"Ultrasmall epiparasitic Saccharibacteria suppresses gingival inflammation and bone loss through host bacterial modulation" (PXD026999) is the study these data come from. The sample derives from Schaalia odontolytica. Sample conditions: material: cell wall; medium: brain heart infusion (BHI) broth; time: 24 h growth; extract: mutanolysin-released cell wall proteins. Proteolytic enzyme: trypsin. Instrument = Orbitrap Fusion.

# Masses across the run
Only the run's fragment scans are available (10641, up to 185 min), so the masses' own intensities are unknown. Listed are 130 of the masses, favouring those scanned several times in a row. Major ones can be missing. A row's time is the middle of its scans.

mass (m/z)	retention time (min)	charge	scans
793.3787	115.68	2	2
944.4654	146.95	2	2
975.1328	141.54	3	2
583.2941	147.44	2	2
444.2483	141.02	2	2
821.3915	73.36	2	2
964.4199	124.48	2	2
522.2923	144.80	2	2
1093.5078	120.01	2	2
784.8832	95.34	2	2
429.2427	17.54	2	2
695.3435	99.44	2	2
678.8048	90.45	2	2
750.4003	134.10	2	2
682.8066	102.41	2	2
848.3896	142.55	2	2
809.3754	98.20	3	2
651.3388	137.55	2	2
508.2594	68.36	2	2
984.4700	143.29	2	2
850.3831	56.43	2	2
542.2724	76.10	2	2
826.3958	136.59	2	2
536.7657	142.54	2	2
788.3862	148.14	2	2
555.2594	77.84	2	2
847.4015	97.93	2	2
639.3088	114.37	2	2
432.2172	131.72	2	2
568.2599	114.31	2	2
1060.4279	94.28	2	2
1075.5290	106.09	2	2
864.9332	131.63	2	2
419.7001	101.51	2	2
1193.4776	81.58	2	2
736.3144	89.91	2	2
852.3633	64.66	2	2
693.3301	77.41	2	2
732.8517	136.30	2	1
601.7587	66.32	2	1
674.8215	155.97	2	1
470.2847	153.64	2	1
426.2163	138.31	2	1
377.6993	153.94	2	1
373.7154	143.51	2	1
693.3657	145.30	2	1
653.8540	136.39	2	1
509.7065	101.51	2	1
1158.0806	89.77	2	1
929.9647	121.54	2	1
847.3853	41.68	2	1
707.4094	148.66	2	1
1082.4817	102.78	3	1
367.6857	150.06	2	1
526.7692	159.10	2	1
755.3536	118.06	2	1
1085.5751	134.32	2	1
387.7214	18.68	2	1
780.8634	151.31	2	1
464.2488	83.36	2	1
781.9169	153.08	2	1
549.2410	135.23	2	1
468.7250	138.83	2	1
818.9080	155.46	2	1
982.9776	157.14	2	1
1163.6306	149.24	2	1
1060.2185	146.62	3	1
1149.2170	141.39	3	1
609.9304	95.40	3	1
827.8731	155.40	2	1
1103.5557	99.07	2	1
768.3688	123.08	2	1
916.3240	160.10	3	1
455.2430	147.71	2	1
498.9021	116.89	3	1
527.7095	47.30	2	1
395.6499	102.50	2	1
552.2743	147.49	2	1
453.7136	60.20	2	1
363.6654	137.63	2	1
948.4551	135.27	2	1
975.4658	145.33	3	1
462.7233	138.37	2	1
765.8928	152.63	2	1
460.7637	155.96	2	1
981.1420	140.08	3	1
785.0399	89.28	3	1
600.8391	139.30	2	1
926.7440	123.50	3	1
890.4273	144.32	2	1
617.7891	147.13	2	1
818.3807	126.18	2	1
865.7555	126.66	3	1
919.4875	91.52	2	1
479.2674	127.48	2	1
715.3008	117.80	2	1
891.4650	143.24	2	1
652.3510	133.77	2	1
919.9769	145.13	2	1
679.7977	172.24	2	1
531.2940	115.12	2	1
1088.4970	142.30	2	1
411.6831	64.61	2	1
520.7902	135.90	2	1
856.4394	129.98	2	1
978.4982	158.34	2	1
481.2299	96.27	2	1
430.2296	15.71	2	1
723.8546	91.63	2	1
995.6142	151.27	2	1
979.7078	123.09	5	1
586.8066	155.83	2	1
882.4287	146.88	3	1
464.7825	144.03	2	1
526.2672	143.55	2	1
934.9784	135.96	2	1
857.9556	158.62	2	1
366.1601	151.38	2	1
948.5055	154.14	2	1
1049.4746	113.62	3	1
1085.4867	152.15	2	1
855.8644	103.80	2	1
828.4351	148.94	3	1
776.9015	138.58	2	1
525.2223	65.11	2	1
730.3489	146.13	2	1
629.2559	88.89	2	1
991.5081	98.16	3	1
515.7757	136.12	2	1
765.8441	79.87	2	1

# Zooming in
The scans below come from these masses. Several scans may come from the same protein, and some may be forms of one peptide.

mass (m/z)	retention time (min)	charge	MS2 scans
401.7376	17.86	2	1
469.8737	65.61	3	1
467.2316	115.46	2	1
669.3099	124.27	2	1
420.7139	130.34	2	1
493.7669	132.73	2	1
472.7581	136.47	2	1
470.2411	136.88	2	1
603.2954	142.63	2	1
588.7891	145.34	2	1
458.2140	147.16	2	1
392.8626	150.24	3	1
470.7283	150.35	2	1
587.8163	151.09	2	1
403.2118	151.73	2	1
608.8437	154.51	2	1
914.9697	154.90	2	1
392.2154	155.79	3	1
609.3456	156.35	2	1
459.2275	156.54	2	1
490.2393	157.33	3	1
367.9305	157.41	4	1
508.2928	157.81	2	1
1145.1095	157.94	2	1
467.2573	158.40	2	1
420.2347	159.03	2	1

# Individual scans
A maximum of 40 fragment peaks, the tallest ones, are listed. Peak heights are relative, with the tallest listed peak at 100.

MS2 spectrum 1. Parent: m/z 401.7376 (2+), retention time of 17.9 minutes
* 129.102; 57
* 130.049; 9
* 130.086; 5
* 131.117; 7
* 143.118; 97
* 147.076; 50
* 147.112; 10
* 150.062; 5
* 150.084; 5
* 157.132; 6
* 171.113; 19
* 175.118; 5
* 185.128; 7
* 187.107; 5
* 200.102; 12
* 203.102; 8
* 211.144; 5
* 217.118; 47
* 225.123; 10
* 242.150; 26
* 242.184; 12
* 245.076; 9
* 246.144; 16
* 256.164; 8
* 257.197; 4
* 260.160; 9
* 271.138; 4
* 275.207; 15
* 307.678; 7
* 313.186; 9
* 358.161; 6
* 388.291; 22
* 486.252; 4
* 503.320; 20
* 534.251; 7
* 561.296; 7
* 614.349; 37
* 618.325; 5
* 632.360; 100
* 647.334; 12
Rank 1: GLEDLKK [strong]
Source protein: Late embryogenesis abundant protein (APY09_02980, A0A0V8RZ52)
Explained peaks: 129.10 is y1-H2O, 130.09 is y1-NH3, 143.12 is a2, 147.11 is y1, 171.11 is b2, 242.18 is LK internal, 245.08 is ED internal, 257.20 is y2-H2O, 275.21 is y2, 307.68 is y5-H2O²⁺, 358.16 is LED internal, 388.29 is y3, 486.25 is EDLK internal, 503.32 is y4, 614.35 is y5-H2O, 632.36 is y5

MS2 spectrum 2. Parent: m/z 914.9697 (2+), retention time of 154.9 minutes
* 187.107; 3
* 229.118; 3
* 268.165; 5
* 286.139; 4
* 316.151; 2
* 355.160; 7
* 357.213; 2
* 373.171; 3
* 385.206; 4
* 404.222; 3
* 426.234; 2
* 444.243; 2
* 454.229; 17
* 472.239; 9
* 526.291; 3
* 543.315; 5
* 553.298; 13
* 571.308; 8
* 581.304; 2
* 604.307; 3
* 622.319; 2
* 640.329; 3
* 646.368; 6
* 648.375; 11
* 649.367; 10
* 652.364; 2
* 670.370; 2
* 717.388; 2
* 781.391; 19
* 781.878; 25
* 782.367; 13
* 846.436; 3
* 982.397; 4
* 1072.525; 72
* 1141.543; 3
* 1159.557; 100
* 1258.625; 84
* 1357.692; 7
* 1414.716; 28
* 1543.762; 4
Rank 1: VSVEGVVSPEELAESAAR [very strong]
Source protein: Na(+)/serine-threonine symporter (sstT, A0A2X0UIQ0)
Explained peaks: 187.11 is b2, 229.12 is VE internal, 268.17 is b3-H2O, 286.14 is VEG internal, 316.15 is SVE internal, 373.17 is SVEG internal, 385.21 is VEGV internal, 404.22 is y4, 444.24 is a5, 454.23 is b5-H2O, 472.24 is b5, 543.32 is a6, 553.30 is b6-H2O, 571.31 is b6, 604.31 is y6, 652.36 is b7-H2O, 670.37 is b7, 717.39 is y7, 846.44 is y8, 1072.53 is y10, 1141.54 is y11-H2O, 1159.56 is y11, 1258.63 is y12, 1357.69 is y13, 1414.72 is y14, 1543.76 is y15

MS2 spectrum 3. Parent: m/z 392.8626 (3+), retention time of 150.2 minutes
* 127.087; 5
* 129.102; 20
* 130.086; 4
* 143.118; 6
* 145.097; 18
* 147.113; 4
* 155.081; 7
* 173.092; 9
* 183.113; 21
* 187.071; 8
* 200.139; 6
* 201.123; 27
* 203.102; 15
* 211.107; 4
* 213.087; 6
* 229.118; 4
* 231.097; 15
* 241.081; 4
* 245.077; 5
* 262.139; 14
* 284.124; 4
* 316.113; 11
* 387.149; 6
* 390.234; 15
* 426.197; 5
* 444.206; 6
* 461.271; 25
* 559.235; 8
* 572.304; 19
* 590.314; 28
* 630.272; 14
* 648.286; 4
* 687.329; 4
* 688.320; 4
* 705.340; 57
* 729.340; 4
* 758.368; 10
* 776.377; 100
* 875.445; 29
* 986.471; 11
Rank 1: ATEVADEAKDK [very strong]
Source protein: Late embryogenesis abundant protein (APY09_02980, A0A0V8RZ52)
Explained peaks: 129.10 is y1-H2O, 130.09 is y1-NH3, 145.10 is a2, 147.11 is y1, 155.08 is b2-H2O, 173.09 is b2, 187.07 is AD internal, 200.14 is AK internal, 201.12 is EV-CO internal, 203.10 is TE-CO internal, 211.11 is EV-H2O internal, 213.09 is TE-H2O internal, 229.12 is EV internal, 231.10 is TE internal, 245.08 is DE internal, 262.14 is y2, 284.12 is b3-H2O, 316.11 is ADE internal, 387.15 is ADEA internal, 390.23 is y3, 444.21 is DEAK internal, 461.27 is y4, 572.30 is y5-H2O, 590.31 is y5, 687.33 is y6-H2O, 688.32 is y6-NH3, 705.34 is y6, 758.37 is y7-H2O, 776.38 is y7, 875.45 is y8, 986.47 is y9-H2O

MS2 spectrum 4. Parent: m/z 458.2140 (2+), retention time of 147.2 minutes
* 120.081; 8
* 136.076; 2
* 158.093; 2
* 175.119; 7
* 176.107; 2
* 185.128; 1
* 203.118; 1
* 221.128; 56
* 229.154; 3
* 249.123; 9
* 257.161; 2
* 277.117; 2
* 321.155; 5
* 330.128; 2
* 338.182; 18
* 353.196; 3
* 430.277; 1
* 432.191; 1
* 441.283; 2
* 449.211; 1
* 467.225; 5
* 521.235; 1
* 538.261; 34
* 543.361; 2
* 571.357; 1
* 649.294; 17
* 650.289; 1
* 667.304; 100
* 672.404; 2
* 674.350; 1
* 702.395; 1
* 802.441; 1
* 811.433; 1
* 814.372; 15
Rank 1: TFEAEYR [very strong]
Source protein: Cell wall synthesis protein Wag31 (APY09_08915, A0A0V8RR84)
Explained peaks: 120.08 is Imm-F, 136.08 is Imm-Y, 158.09 is y1-NH3, 175.12 is y1, 221.13 is a2, 249.12 is b2, 277.12 is FE internal, 321.16 is y2-NH3, 330.13 is EAE internal, 338.18 is y2, 449.21 is y3-H2O, 467.23 is y3, 521.24 is y4-NH3, 538.26 is y4, 649.29 is y5-H2O, 667.30 is y5, 814.37 is y6

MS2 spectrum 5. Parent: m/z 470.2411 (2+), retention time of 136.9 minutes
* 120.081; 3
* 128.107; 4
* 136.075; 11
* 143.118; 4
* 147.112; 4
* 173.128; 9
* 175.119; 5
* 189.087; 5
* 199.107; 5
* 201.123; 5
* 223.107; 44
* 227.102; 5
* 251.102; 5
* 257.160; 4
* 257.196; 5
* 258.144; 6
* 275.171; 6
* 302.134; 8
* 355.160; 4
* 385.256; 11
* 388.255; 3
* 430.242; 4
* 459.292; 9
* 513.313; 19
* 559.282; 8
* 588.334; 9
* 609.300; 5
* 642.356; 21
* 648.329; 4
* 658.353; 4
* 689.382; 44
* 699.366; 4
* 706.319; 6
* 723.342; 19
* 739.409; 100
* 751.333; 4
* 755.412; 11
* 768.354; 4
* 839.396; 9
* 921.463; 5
Rank 1: SYTEALQK [very strong]
Source protein: Carbamoyl phosphate synthase large chain (carB, A0A0V8RQZ2)
Explained peaks: 136.08 is Imm-Y, 147.11 is y1, 223.11 is a2, 251.10 is b2, 257.16 is y2-H2O, 258.14 is y2-NH3, 275.17 is y2, 302.13 is TEA internal, 388.26 is y3, 459.29 is y4, 588.33 is y5, 689.38 is y6

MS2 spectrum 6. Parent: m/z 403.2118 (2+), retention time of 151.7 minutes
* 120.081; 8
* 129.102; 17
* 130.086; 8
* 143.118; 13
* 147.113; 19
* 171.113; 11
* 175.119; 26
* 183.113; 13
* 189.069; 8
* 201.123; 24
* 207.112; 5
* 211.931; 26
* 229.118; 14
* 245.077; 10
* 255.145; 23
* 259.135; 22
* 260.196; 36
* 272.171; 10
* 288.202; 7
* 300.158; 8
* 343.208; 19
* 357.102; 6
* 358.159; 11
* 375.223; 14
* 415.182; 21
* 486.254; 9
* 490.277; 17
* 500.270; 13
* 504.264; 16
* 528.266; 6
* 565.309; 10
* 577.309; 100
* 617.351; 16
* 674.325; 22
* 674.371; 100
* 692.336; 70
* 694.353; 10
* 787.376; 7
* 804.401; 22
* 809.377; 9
Rank 1: MGLEDLK [very strong]
Source protein: Late embryogenesis abundant protein (APY09_02980, A0A0V8RZ52)
Explained peaks: 129.10 is y1-H2O, 130.09 is y1-NH3, 147.11 is y1, 189.07 is b2, 260.20 is y2, 300.16 is GLE internal, 358.16 is LED internal, 375.22 is y3, 415.18 is GLED internal, 486.25 is y4-H2O, 504.26 is y4, 617.35 is y5, 674.37 is y6

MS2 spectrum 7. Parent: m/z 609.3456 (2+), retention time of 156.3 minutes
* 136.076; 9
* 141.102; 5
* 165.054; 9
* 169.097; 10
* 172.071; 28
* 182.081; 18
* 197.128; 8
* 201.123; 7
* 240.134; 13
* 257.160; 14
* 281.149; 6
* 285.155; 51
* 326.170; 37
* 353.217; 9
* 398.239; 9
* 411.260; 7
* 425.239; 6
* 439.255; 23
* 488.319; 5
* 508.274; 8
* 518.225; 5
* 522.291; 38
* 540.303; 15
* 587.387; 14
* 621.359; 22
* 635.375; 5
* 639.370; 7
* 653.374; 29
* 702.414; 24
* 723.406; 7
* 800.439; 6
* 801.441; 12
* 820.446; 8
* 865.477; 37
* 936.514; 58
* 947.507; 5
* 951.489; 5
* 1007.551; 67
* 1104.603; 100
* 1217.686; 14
Rank 1: IPAAYDVVLTR [very strong]
Source protein: LicD family protein (FOC40_08730, A0A857ABE9)
Explained peaks: 136.08 is Imm-Y, 141.10 is PA-CO internal, 169.10 is PA internal, 240.13 is PAA internal, 353.22 is b4, 488.32 is y4, 518.23 is PAAYD internal, 587.39 is y5, 702.41 is y6, 865.48 is y7, 936.51 is y8, 1007.55 is y9, 1104.60 is y10, 1217.69 is precursor

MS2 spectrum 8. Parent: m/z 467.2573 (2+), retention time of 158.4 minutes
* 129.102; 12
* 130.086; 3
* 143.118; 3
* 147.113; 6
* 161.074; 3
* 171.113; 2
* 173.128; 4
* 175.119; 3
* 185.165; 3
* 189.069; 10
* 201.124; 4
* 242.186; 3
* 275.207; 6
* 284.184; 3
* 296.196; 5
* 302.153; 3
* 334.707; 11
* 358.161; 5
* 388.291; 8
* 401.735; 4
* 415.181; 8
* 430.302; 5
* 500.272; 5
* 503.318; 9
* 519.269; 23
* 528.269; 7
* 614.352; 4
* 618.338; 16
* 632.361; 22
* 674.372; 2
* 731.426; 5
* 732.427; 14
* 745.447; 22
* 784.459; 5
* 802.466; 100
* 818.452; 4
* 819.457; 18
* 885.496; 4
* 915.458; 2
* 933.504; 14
Relative to scan 6, the neutral mass is about 128.09 Da heavier. Recurring here: scan 6's b2 and y1. Moved by the same mass: that scan's y2 to 388.29 (y3 here), y3 to 503.32 (y4 here), y4 to 632.36 (y5 here), y5 to 745.45 (y6 here), y6 to 802.47 (y7 here).
Rank 1: MGLEDLKK [very strong]
Source protein: Late embryogenesis abundant protein (APY09_02980, A0A0V8RZ52)
Explained peaks: 129.10 is y1-H2O, 130.09 is y1-NH3, 143.12 is GL-CO internal, 147.11 is y1, 161.07 is a2, 171.11 is GL internal, 189.07 is b2, 242.19 is LK internal, 275.21 is y2, 302.15 is b3, 358.16 is LED internal, 388.29 is y3, 401.74 is y7²⁺, 415.18 is GLED internal, 503.32 is y4, 614.35 is y5-H2O, 632.36 is y5, 745.45 is y6, 784.46 is y7-H2O, 802.47 is y7, 933.50 is precursor

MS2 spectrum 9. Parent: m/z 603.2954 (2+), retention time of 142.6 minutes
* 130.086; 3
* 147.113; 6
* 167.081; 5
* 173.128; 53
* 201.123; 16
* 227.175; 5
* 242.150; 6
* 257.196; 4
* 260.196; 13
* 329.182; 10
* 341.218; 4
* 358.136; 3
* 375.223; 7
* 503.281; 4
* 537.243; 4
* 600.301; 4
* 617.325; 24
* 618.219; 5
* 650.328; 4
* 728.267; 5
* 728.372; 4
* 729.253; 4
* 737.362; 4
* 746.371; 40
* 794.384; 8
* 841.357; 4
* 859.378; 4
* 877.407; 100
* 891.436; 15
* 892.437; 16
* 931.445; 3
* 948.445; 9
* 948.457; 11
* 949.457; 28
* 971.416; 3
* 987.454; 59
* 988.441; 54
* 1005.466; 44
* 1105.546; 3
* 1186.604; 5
Rank 1: SLQMENQDLK [very strong]
Source protein: Cell wall synthesis protein Wag31 (APY09_08915, A0A0V8RR84)
Explained peaks: 130.09 is y1-NH3, 147.11 is y1, 173.13 is a2, 201.12 is b2, 242.15 is LQ internal, 260.20 is y2, 329.18 is b3, 358.14 is NQD internal, 375.22 is y3, 503.28 is y4, 600.30 is y5-NH3, 617.33 is y5, 746.37 is y6, 877.41 is y7, 987.45 is y8-H2O, 988.44 is y8-NH3, 1005.47 is y8

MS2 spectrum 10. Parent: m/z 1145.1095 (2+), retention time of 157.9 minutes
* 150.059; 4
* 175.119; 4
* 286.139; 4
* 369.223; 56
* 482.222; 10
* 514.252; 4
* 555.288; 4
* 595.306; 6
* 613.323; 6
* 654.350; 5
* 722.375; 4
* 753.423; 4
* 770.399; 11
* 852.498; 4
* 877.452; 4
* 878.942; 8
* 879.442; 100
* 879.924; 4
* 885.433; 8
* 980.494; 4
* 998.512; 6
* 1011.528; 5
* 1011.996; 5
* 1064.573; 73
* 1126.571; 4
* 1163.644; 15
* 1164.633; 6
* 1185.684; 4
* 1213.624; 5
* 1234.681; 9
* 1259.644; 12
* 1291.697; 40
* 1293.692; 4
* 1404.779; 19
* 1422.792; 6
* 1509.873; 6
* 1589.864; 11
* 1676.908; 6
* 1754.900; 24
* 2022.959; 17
Rank 1: EGVVDLSGQLGAVPDVVVADPPR [very strong]
Source protein: TRAM domain protein (APY09_08470, A0A0V8RRE7)
Explained peaks: 175.12 is y1, 286.14 is b3, 369.22 is y3, 482.22 is b5-H2O, 555.29 is y5, 595.31 is b6-H2O, 613.32 is b6, 654.35 is y6, 753.42 is y7, 852.50 is y8, 885.43 is b9, 980.49 is b10-H2O, 998.51 is b10, 1064.57 is y10, 1126.57 is b12, 1163.64 is y11, 1234.68 is y12, 1291.70 is y13, 1404.78 is y14, 1589.86 is y16, 1676.91 is y17

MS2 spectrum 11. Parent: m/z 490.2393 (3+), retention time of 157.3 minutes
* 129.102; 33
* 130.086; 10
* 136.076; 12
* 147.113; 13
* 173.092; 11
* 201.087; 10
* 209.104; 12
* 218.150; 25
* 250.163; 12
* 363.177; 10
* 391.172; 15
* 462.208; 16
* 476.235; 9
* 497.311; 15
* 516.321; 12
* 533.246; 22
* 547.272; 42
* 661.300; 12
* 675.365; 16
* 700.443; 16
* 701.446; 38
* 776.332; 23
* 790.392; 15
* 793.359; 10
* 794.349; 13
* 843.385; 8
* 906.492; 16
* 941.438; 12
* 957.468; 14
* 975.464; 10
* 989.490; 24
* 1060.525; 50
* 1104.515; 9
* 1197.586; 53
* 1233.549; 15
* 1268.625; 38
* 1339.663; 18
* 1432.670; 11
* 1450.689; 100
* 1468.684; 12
Rank 1: EAAHAAQDKAEEAK [very strong]
Source protein: Late embryogenesis abundant protein (APY09_02980, A0A0V8RZ52)
Explained peaks: 129.10 is y1-H2O, 130.09 is y1-NH3, 147.11 is y1, 173.09 is a2, 201.09 is b2, 209.10 is AH internal, 218.15 is y2, 391.17 is b4-H2O, 462.21 is b5-H2O, 476.24 is y4, 533.25 is b6-H2O, 547.27 is y5, 661.30 is b7-H2O, 675.37 is y6, 776.33 is b8-H2O, 790.39 is y7, 794.35 is b8, 975.46 is b10-H2O, 989.49 is y9, 1060.53 is y10, 1104.52 is b11-H2O, 1197.59 is y11, 1233.55 is b12-H2O, 1268.63 is y12, 1339.66 is y13

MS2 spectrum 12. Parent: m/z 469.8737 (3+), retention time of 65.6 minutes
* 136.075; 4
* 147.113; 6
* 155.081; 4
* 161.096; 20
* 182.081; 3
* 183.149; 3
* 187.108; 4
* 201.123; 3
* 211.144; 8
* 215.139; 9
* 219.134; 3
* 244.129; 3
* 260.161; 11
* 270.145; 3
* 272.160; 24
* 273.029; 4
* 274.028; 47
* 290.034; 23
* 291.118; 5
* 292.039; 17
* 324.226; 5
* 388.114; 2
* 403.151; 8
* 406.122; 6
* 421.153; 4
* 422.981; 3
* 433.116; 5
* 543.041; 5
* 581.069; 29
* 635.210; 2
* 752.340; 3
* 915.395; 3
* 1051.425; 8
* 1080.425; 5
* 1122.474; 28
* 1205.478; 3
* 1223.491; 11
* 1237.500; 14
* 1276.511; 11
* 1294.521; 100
Rank 1: unassigned

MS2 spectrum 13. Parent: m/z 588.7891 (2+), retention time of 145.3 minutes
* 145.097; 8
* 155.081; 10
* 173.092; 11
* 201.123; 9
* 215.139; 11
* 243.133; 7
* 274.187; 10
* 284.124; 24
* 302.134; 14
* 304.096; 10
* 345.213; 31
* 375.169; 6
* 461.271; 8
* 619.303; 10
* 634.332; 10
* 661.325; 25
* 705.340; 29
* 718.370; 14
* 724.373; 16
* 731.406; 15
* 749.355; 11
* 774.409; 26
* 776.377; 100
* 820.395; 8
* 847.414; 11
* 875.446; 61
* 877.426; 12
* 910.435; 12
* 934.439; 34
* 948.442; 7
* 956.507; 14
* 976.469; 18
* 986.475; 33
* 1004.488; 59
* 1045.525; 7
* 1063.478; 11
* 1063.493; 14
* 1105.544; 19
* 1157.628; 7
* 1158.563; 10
Same neutral mass as scan 3, at another charge, but 5 min earlier. Recurring here: that scan's b2, y4, y6, y7 and y8.
Rank 1: ATEVADEAKDK [very strong]
Source protein: Late embryogenesis abundant protein (APY09_02980, A0A0V8RZ52)
Explained peaks: 145.10 is a2, 155.08 is b2-H2O, 173.09 is b2, 284.12 is b3-H2O, 302.13 is b3, 461.27 is y4, 705.34 is y6, 776.38 is y7, 875.45 is y8, 986.48 is y9-H2O, 1004.49 is y9, 1105.54 is y10

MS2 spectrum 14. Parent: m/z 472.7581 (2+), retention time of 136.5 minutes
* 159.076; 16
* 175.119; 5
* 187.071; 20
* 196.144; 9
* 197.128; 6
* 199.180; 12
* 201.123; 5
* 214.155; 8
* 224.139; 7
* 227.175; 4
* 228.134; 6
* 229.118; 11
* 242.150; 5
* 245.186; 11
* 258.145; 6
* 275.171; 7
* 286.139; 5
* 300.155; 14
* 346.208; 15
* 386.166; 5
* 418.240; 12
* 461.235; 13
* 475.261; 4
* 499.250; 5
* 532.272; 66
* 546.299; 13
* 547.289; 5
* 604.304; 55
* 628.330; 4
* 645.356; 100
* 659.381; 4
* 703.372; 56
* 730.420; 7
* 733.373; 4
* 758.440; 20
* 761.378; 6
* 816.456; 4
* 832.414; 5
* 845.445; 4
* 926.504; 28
Rank 1: DAIIADAQK [very strong]
Source protein: Cell wall synthesis protein Wag31 (APY09_08915, A0A0V8RR84)
Explained peaks: 159.08 is a2, 187.07 is b2, 199.18 is II-CO internal, 227.18 is II internal, 258.15 is y2-NH3, 275.17 is y2, 300.16 is b3, 346.21 is y3, 386.17 is ADAQ internal, 461.24 is y4, 532.27 is y5, 628.33 is y6-NH3, 645.36 is y6, 758.44 is y7

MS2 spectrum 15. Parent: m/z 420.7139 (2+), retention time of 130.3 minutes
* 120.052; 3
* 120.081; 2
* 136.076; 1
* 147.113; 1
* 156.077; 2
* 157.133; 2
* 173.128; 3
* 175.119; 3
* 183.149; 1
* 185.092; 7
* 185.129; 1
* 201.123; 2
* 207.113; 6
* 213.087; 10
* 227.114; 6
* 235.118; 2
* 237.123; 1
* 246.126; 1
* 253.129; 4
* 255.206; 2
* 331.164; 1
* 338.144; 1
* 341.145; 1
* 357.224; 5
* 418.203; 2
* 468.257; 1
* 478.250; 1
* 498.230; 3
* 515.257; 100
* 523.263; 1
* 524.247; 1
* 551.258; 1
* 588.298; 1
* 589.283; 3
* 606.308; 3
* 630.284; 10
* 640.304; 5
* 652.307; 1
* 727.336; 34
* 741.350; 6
Rank 1: IPDPQDR [very strong]
Source protein: LicD family protein (FOC40_08730, A0A857ABE9)
Explained peaks: 175.12 is y1, 183.15 is a2, 185.09 is PD-CO internal, 213.09 is PD internal, 341.15 is DPQ internal, 418.20 is y3, 498.23 is y4-NH3, 515.26 is y4, 630.28 is y5, 727.34 is y6

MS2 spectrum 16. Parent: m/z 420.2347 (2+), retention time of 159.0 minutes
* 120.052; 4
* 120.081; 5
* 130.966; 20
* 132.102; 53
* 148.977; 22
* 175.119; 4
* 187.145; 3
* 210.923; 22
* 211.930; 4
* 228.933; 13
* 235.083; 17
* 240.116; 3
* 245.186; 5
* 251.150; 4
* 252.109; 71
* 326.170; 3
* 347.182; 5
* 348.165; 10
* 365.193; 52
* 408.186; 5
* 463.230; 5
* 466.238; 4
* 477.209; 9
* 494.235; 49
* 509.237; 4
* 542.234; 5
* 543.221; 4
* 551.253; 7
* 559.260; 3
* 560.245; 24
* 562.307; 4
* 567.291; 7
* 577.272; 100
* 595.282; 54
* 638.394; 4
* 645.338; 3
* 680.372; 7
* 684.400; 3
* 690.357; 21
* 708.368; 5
Rank 1: NHLETLL [very strong]
Source protein: Cell wall synthesis protein Wag31 (APY09_08915, A0A0V8RR84)
Explained peaks: 132.10 is y1, 235.08 is b2-NH3, 245.19 is y2, 251.15 is HL internal, 252.11 is b2, 347.18 is b3-H2O, 348.17 is b3-NH3, 365.19 is b3, 466.24 is a4, 477.21 is b4-NH3, 494.24 is b4, 567.29 is a5, 577.27 is b5-H2O, 595.28 is b5, 680.37 is a6, 690.36 is b6-H2O, 708.37 is b6

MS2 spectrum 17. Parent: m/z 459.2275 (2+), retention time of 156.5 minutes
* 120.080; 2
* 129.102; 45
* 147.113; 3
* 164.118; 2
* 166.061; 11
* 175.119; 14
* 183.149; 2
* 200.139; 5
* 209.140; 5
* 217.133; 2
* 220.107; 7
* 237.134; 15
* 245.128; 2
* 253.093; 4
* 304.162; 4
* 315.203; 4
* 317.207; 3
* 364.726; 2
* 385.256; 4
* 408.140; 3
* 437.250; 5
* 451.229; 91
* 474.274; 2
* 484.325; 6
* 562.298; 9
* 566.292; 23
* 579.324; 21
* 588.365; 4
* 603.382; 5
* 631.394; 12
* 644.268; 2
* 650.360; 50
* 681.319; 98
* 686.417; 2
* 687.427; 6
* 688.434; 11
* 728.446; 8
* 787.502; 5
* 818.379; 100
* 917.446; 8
Rank 1: VHDEYVR [very strong]
Source protein: Cell wall synthesis protein Wag31 (APY09_08915, A0A0V8RR84)
Explained peaks: 175.12 is y1, 209.14 is a2, 237.13 is b2, 253.09 is HD internal, 408.14 is DEY internal, 437.25 is y3, 566.29 is y4, 644.27 is b5, 681.32 is y5, 818.38 is y6, 917.45 is precursor

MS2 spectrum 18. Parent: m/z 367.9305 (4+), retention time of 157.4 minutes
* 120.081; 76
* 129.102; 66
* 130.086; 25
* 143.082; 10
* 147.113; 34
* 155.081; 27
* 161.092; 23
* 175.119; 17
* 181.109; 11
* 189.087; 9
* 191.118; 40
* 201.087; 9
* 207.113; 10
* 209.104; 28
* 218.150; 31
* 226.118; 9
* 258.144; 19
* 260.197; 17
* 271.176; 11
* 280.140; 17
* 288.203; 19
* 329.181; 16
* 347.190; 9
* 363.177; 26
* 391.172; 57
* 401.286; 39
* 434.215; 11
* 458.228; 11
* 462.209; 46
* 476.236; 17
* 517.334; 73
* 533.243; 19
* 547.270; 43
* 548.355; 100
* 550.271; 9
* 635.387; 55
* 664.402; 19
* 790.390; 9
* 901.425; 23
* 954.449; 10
The same neutral mass as scan 11, in a different charge state and at about the same time. The peaks in common include that scan's b2, y1, y2, y4, y5 and y7.
Rank 1: EAAHAAQDKAEEAK [very strong]
Source protein: Late embryogenesis abundant protein (APY09_02980, A0A0V8RZ52)
Explained peaks: 129.10 is y1-H2O, 130.09 is y1-NH3, 147.11 is y1, 201.09 is b2, 218.15 is y2, 280.14 is AAH internal, 329.18 is y3-H2O, 347.19 is y3, 391.17 is b4-H2O, 458.23 is y4-H2O, 462.21 is b5-H2O, 476.24 is y4, 533.24 is b6-H2O, 547.27 is y5, 790.39 is y7, 901.43 is y8-NH3

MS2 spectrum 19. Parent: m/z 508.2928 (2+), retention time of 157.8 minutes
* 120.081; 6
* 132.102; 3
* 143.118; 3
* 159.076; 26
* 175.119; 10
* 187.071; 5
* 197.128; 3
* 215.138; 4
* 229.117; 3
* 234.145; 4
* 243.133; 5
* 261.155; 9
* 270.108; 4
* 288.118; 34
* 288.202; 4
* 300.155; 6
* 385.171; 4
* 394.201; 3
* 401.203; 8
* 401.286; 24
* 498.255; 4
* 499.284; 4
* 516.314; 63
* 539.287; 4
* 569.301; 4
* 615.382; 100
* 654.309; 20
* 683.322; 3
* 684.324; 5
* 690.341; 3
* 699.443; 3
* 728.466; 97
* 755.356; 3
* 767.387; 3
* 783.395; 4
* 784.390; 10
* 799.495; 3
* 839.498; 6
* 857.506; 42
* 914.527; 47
Rank 1: TGELVDIIR [very strong]
Source protein: Ribosomal RNA small subunit methyltransferase H (rsmH, A0A2I1I020)
Explained peaks: 159.08 is b2, 175.12 is y1, 187.07 is GE internal, 215.14 is EL-CO internal, 229.12 is DI internal, 243.13 is EL internal, 270.11 is b3-H2O, 288.12 is b3, 288.20 is y2, 300.16 is GEL internal, 401.20 is b4, 401.29 is y3, 499.28 is precursor-H2O²⁺, 516.31 is y4, 615.38 is y5, 728.47 is y6, 839.50 is y7-H2O, 857.51 is y7, 914.53 is y8

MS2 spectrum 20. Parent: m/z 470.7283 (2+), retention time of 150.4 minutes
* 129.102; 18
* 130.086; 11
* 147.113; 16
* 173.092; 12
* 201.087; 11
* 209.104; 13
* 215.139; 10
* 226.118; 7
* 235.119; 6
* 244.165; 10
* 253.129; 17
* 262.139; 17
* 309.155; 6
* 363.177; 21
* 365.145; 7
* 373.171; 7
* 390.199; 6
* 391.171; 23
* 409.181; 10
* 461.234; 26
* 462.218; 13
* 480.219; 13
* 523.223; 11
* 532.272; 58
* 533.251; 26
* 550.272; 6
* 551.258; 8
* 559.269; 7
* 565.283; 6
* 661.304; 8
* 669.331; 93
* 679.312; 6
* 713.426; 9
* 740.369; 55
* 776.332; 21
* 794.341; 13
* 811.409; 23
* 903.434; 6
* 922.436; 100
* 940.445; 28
Compared with scan 18, the neutral mass is about 528.25 Da lighter. Shared peaks include that scan's b2 and y1. Shifted by that mass: scan 18's y7 to 262.14 (y2 here).
Rank 1: EAAHAAQDK [very strong]
Source protein: Late embryogenesis abundant protein (APY09_02980, A0A0V8RZ52)
Explained peaks: 129.10 is y1-H2O, 130.09 is y1-NH3, 147.11 is y1, 173.09 is a2, 201.09 is b2, 209.10 is AH internal, 262.14 is y2, 373.17 is y3-NH3, 390.20 is y3, 391.17 is b4-H2O, 409.18 is b4, 461.23 is y4, 462.22 is precursor-NH3²⁺, 480.22 is b5, 532.27 is y5, 533.25 is b6-H2O, 551.26 is b6, 661.30 is b7-H2O, 669.33 is y6, 679.31 is b7, 740.37 is y7, 776.33 is b8-H2O, 794.34 is b8, 811.41 is y8, 940.45 is precursor

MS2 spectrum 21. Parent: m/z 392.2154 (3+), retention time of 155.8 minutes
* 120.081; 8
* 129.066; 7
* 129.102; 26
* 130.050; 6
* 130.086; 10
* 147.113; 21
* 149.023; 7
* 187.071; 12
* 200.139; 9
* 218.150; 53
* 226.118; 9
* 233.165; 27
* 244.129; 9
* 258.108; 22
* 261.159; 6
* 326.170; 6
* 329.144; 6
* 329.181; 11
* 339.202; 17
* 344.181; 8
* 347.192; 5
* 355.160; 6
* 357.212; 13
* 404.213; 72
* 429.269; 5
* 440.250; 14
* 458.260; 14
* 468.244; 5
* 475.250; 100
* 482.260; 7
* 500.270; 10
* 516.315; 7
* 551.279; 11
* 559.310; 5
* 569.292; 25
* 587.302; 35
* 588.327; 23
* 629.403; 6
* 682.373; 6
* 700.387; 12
Rank 1: DKLTELAGEAK [very strong]
Source protein: Late embryogenesis abundant protein (APY09_02980, A0A0V8RZ52)
Explained peaks: 129.07 is AG internal, 129.10 is y1-H2O, 130.09 is y1-NH3, 147.11 is y1, 187.07 is GE internal, 200.14 is y2-H2O, 218.15 is y2, 226.12 is b2-H2O, 244.13 is b2, 258.11 is AGE internal, 326.17 is LTE-H2O internal, 329.14 is AGEA internal, 329.18 is y3-H2O, 339.20 is b3-H2O, 344.18 is LTE internal, 347.19 is y3, 357.21 is b3, 404.21 is y4, 440.25 is b4-H2O, 458.26 is b4, 475.25 is y5, 559.31 is a5, 569.29 is b5-H2O, 587.30 is b5, 682.37 is b6-H2O, 700.39 is b6

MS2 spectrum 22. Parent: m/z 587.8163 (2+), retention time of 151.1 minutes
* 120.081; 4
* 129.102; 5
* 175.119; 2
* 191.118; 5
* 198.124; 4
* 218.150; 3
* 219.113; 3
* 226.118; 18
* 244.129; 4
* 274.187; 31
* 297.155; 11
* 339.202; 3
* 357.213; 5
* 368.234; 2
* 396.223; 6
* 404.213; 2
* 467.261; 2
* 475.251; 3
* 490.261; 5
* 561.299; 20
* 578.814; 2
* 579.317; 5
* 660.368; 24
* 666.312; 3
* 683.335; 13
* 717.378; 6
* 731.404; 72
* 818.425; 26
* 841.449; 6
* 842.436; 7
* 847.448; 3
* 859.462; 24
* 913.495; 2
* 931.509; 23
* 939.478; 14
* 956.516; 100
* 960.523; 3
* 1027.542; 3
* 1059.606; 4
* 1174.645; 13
Same neutral mass as scan 21, in a different charge state, but 5 min earlier. The peaks in common include scan 21's b2, b3, y2, y4 and y5.
Rank 1: DKLTELAGEAK [strong]
Source protein: Late embryogenesis abundant protein (APY09_02980, A0A0V8RZ52)
Explained peaks: 129.10 is y1-H2O, 218.15 is y2, 226.12 is b2-H2O, 244.13 is b2, 339.20 is b3-H2O, 357.21 is b3, 404.21 is y4, 475.25 is y5, 578.81 is precursor-H2O²⁺, 717.38 is y7, 818.43 is y8, 913.50 is y9-H2O, 931.51 is y9, 939.48 is b9-H2O, 1059.61 is y10
Another precursor seems to contribute: FAPQAVATDVR, charge 2, m/z 587.81; its peaks: 175.12 is y1, 219.11 is b2, 274.19 is y2, 490.26 is y4, 561.30 is y5, 660.37 is y6, 731.40 is y7, 859.46 is y8, 956.52 is y9

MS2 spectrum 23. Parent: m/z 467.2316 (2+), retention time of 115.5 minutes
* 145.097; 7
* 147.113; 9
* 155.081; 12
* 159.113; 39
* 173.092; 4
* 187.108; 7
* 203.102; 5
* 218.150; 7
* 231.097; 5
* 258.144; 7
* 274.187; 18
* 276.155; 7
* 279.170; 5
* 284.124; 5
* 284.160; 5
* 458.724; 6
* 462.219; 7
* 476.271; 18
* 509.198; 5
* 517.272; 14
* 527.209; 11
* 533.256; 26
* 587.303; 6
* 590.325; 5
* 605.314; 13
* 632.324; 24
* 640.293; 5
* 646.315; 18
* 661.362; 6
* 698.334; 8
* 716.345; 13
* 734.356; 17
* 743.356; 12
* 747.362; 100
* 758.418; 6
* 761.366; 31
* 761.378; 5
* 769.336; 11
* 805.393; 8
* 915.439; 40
Compared with scan 13, the neutral mass is about 243.11 Da lighter. The peaks in common include scan 13's b2. Moved by the same mass: scan 13's y4 to 218.15 (y2 here), y6 to 462.22 (y4 here), y7 to 533.26 (y5 here), y8 to 632.32 (y6 here), y9 to 761.37 (y7 here).
Rank 1: ATEVADEAK [very strong]
Source protein: Late embryogenesis abundant protein (APY09_02980, A0A0V8RZ52)
Explained peaks: 145.10 is a2, 147.11 is y1, 155.08 is b2-H2O, 173.09 is b2, 218.15 is y2, 284.12 is b3-H2O, 462.22 is y4, 533.26 is y5, 632.32 is y6, 743.36 is y7-H2O, 761.37 is y7, 769.34 is b8-H2O

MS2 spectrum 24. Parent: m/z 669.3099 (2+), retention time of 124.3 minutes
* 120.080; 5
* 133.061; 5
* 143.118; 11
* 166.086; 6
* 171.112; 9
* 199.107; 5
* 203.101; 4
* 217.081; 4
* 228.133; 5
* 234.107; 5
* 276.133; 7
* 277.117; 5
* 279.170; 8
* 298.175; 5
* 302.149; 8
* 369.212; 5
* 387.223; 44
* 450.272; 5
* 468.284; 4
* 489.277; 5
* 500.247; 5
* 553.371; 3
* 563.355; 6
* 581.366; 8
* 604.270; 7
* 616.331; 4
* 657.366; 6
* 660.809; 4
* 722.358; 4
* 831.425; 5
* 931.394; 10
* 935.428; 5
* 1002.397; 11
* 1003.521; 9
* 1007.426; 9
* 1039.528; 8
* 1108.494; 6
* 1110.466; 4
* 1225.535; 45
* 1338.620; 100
Rank 1: AVGVDTGGC[Carbamidomethyl]NIQF [moderate]
Source protein: Carbamoyl phosphate synthase large chain (carB, A0A0V8RQZ2), if the peptide is right
Explained peaks: 120.08 is Imm-F, 143.12 is a2, 166.09 is y1, 171.11 is b2, 228.13 is b3, 276.13 is y2-H2O, 277.12 is y2-NH3, 660.81 is precursor-NH3²⁺, 931.39 is b10

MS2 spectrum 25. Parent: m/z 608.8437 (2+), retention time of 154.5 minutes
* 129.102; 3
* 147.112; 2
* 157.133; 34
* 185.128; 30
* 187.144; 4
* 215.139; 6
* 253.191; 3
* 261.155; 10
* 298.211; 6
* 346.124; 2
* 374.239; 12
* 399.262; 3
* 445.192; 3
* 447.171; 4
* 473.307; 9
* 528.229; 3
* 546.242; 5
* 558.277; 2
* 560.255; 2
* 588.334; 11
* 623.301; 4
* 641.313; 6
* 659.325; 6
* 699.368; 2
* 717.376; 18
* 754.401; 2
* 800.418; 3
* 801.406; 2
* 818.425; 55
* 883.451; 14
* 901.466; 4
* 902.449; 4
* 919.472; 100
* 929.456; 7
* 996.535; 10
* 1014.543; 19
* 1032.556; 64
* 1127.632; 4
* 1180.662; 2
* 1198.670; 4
Rank 1: ALLTTEDVLNK [very strong]
Source protein: Cell wall synthesis protein Wag31 (APY09_08915, A0A0V8RR84)
Explained peaks: 129.10 is y1-H2O, 147.11 is y1, 157.13 is a2, 185.13 is b2, 187.14 is LT-CO internal, 215.14 is LT internal, 261.16 is y2, 298.21 is b3, 346.12 is TED internal, 374.24 is y3, 399.26 is b4, 445.19 is TEDV internal, 447.17 is TTED internal, 473.31 is y4, 588.33 is y5, 699.37 is y6-H2O, 717.38 is y6, 800.42 is y7-H2O, 818.43 is y7, 901.47 is y8-H2O, 902.45 is y8-NH3, 919.47 is y8, 1014.54 is y9-H2O, 1032.56 is y9, 1127.63 is y10-H2O

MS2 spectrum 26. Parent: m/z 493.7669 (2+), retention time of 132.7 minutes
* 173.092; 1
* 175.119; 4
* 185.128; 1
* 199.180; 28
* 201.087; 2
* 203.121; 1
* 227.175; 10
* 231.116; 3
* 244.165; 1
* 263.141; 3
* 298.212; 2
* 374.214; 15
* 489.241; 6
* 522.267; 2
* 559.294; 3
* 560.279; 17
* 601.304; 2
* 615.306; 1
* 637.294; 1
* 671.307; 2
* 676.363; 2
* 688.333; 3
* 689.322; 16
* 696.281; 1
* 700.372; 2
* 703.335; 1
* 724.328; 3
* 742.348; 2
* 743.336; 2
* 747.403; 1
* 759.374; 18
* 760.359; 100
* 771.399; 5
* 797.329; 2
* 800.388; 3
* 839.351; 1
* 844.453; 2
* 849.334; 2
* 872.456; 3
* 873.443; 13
Rank 1: IIAEANAER [very strong]
Source protein: Cell wall synthesis protein Wag31 (APY09_08915, A0A0V8RR84) (or a close relative)
Explained peaks: 173.09 is AE-CO internal, 175.12 is y1, 185.13 is IA internal, 199.18 is a2, 201.09 is AE internal, 227.18 is b2, 298.21 is b3, 489.24 is y4, 560.28 is y5, 671.31 is y6-H2O, 689.32 is y6, 742.35 is y7-H2O, 743.34 is y7-NH3, 760.36 is y7, 873.44 is y8

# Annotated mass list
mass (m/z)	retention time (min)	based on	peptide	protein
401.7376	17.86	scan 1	GLEDLKK	Late embryogenesis abundant protein (A0A0V8RZ52)
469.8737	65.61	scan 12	unlabelled	-
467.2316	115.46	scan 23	ATEVADEAK	Late embryogenesis abundant protein (A0A0V8RZ52)
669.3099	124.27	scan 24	AVGVDTGGC[Carbamidomethyl]NIQF (uncertain)	carB, if the peptide is right
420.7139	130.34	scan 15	IPDPQDR	LicD family protein (A0A857ABE9)
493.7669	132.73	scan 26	IIAEANAER	Cell wall synthesis protein Wag31 (A0A0V8RR84) (or a close relative)
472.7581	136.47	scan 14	DAIIADAQK	Cell wall synthesis protein Wag31 (A0A0V8RR84)
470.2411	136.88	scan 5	SYTEALQK	carB
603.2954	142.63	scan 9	SLQMENQDLK	Cell wall synthesis protein Wag31 (A0A0V8RR84)
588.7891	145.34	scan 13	ATEVADEAKDK	Late embryogenesis abundant protein (A0A0V8RZ52)
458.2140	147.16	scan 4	TFEAEYR	Cell wall synthesis protein Wag31 (A0A0V8RR84)
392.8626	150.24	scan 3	ATEVADEAKDK	Late embryogenesis abundant protein (A0A0V8RZ52)
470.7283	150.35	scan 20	EAAHAAQDK	Late embryogenesis abundant protein (A0A0V8RZ52)
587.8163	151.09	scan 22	DKLTELAGEAK	Late embryogenesis abundant protein (A0A0V8RZ52)
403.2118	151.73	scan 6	MGLEDLK	Late embryogenesis abundant protein (A0A0V8RZ52)
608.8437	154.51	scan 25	ALLTTEDVLNK	Cell wall synthesis protein Wag31 (A0A0V8RR84)
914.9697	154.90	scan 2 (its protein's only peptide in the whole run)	VSVEGVVSPEELAESAAR	sstT (rests on one peptide)
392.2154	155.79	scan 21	DKLTELAGEAK	Late embryogenesis abundant protein (A0A0V8RZ52)
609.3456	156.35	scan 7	IPAAYDVVLTR	LicD family protein (A0A857ABE9)
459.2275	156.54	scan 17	VHDEYVR	Cell wall synthesis protein Wag31 (A0A0V8RR84)
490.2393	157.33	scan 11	EAAHAAQDKAEEAK	Late embryogenesis abundant protein (A0A0V8RZ52)
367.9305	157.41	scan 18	EAAHAAQDKAEEAK	Late embryogenesis abundant protein (A0A0V8RZ52)
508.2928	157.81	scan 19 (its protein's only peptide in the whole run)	TGELVDIIR	rsmH (rests on one peptide)
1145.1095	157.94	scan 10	EGVVDLSGQLGAVPDVVVADPPR	TRAM domain protein (A0A0V8RRE7)
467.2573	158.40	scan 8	MGLEDLKK	Late embryogenesis abundant protein (A0A0V8RZ52)
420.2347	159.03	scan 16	NHLETLL	Cell wall synthesis protein Wag31 (A0A0V8RR84)

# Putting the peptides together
- Scans 1, 3, 6, 8, 11, 13, 18, 20, 21, 22 and 23: 8 peptides of Late embryogenesis abundant protein (APY09_02980, A0A0V8RZ52). These scans cover residues 1-8, 30-40, 45-58 and 65-75 of its 78 residues.
- Scans 4, 9, 14, 16, 17, 25 and 26: 7 peptides of Cell wall synthesis protein Wag31 (APY09_08915, A0A0V8RR84). These scans cover residues 2-12, 41-50, 111-117, 126-143, 168-174 and 179-185 of its 193 residues. 1 of the peptides could also come from a close relative.
- Scans 7 and 15: 2 peptides of LicD family protein (FOC40_08730, A0A857ABE9). These scans cover residues 250-260 and 268-274 of its 299 residues.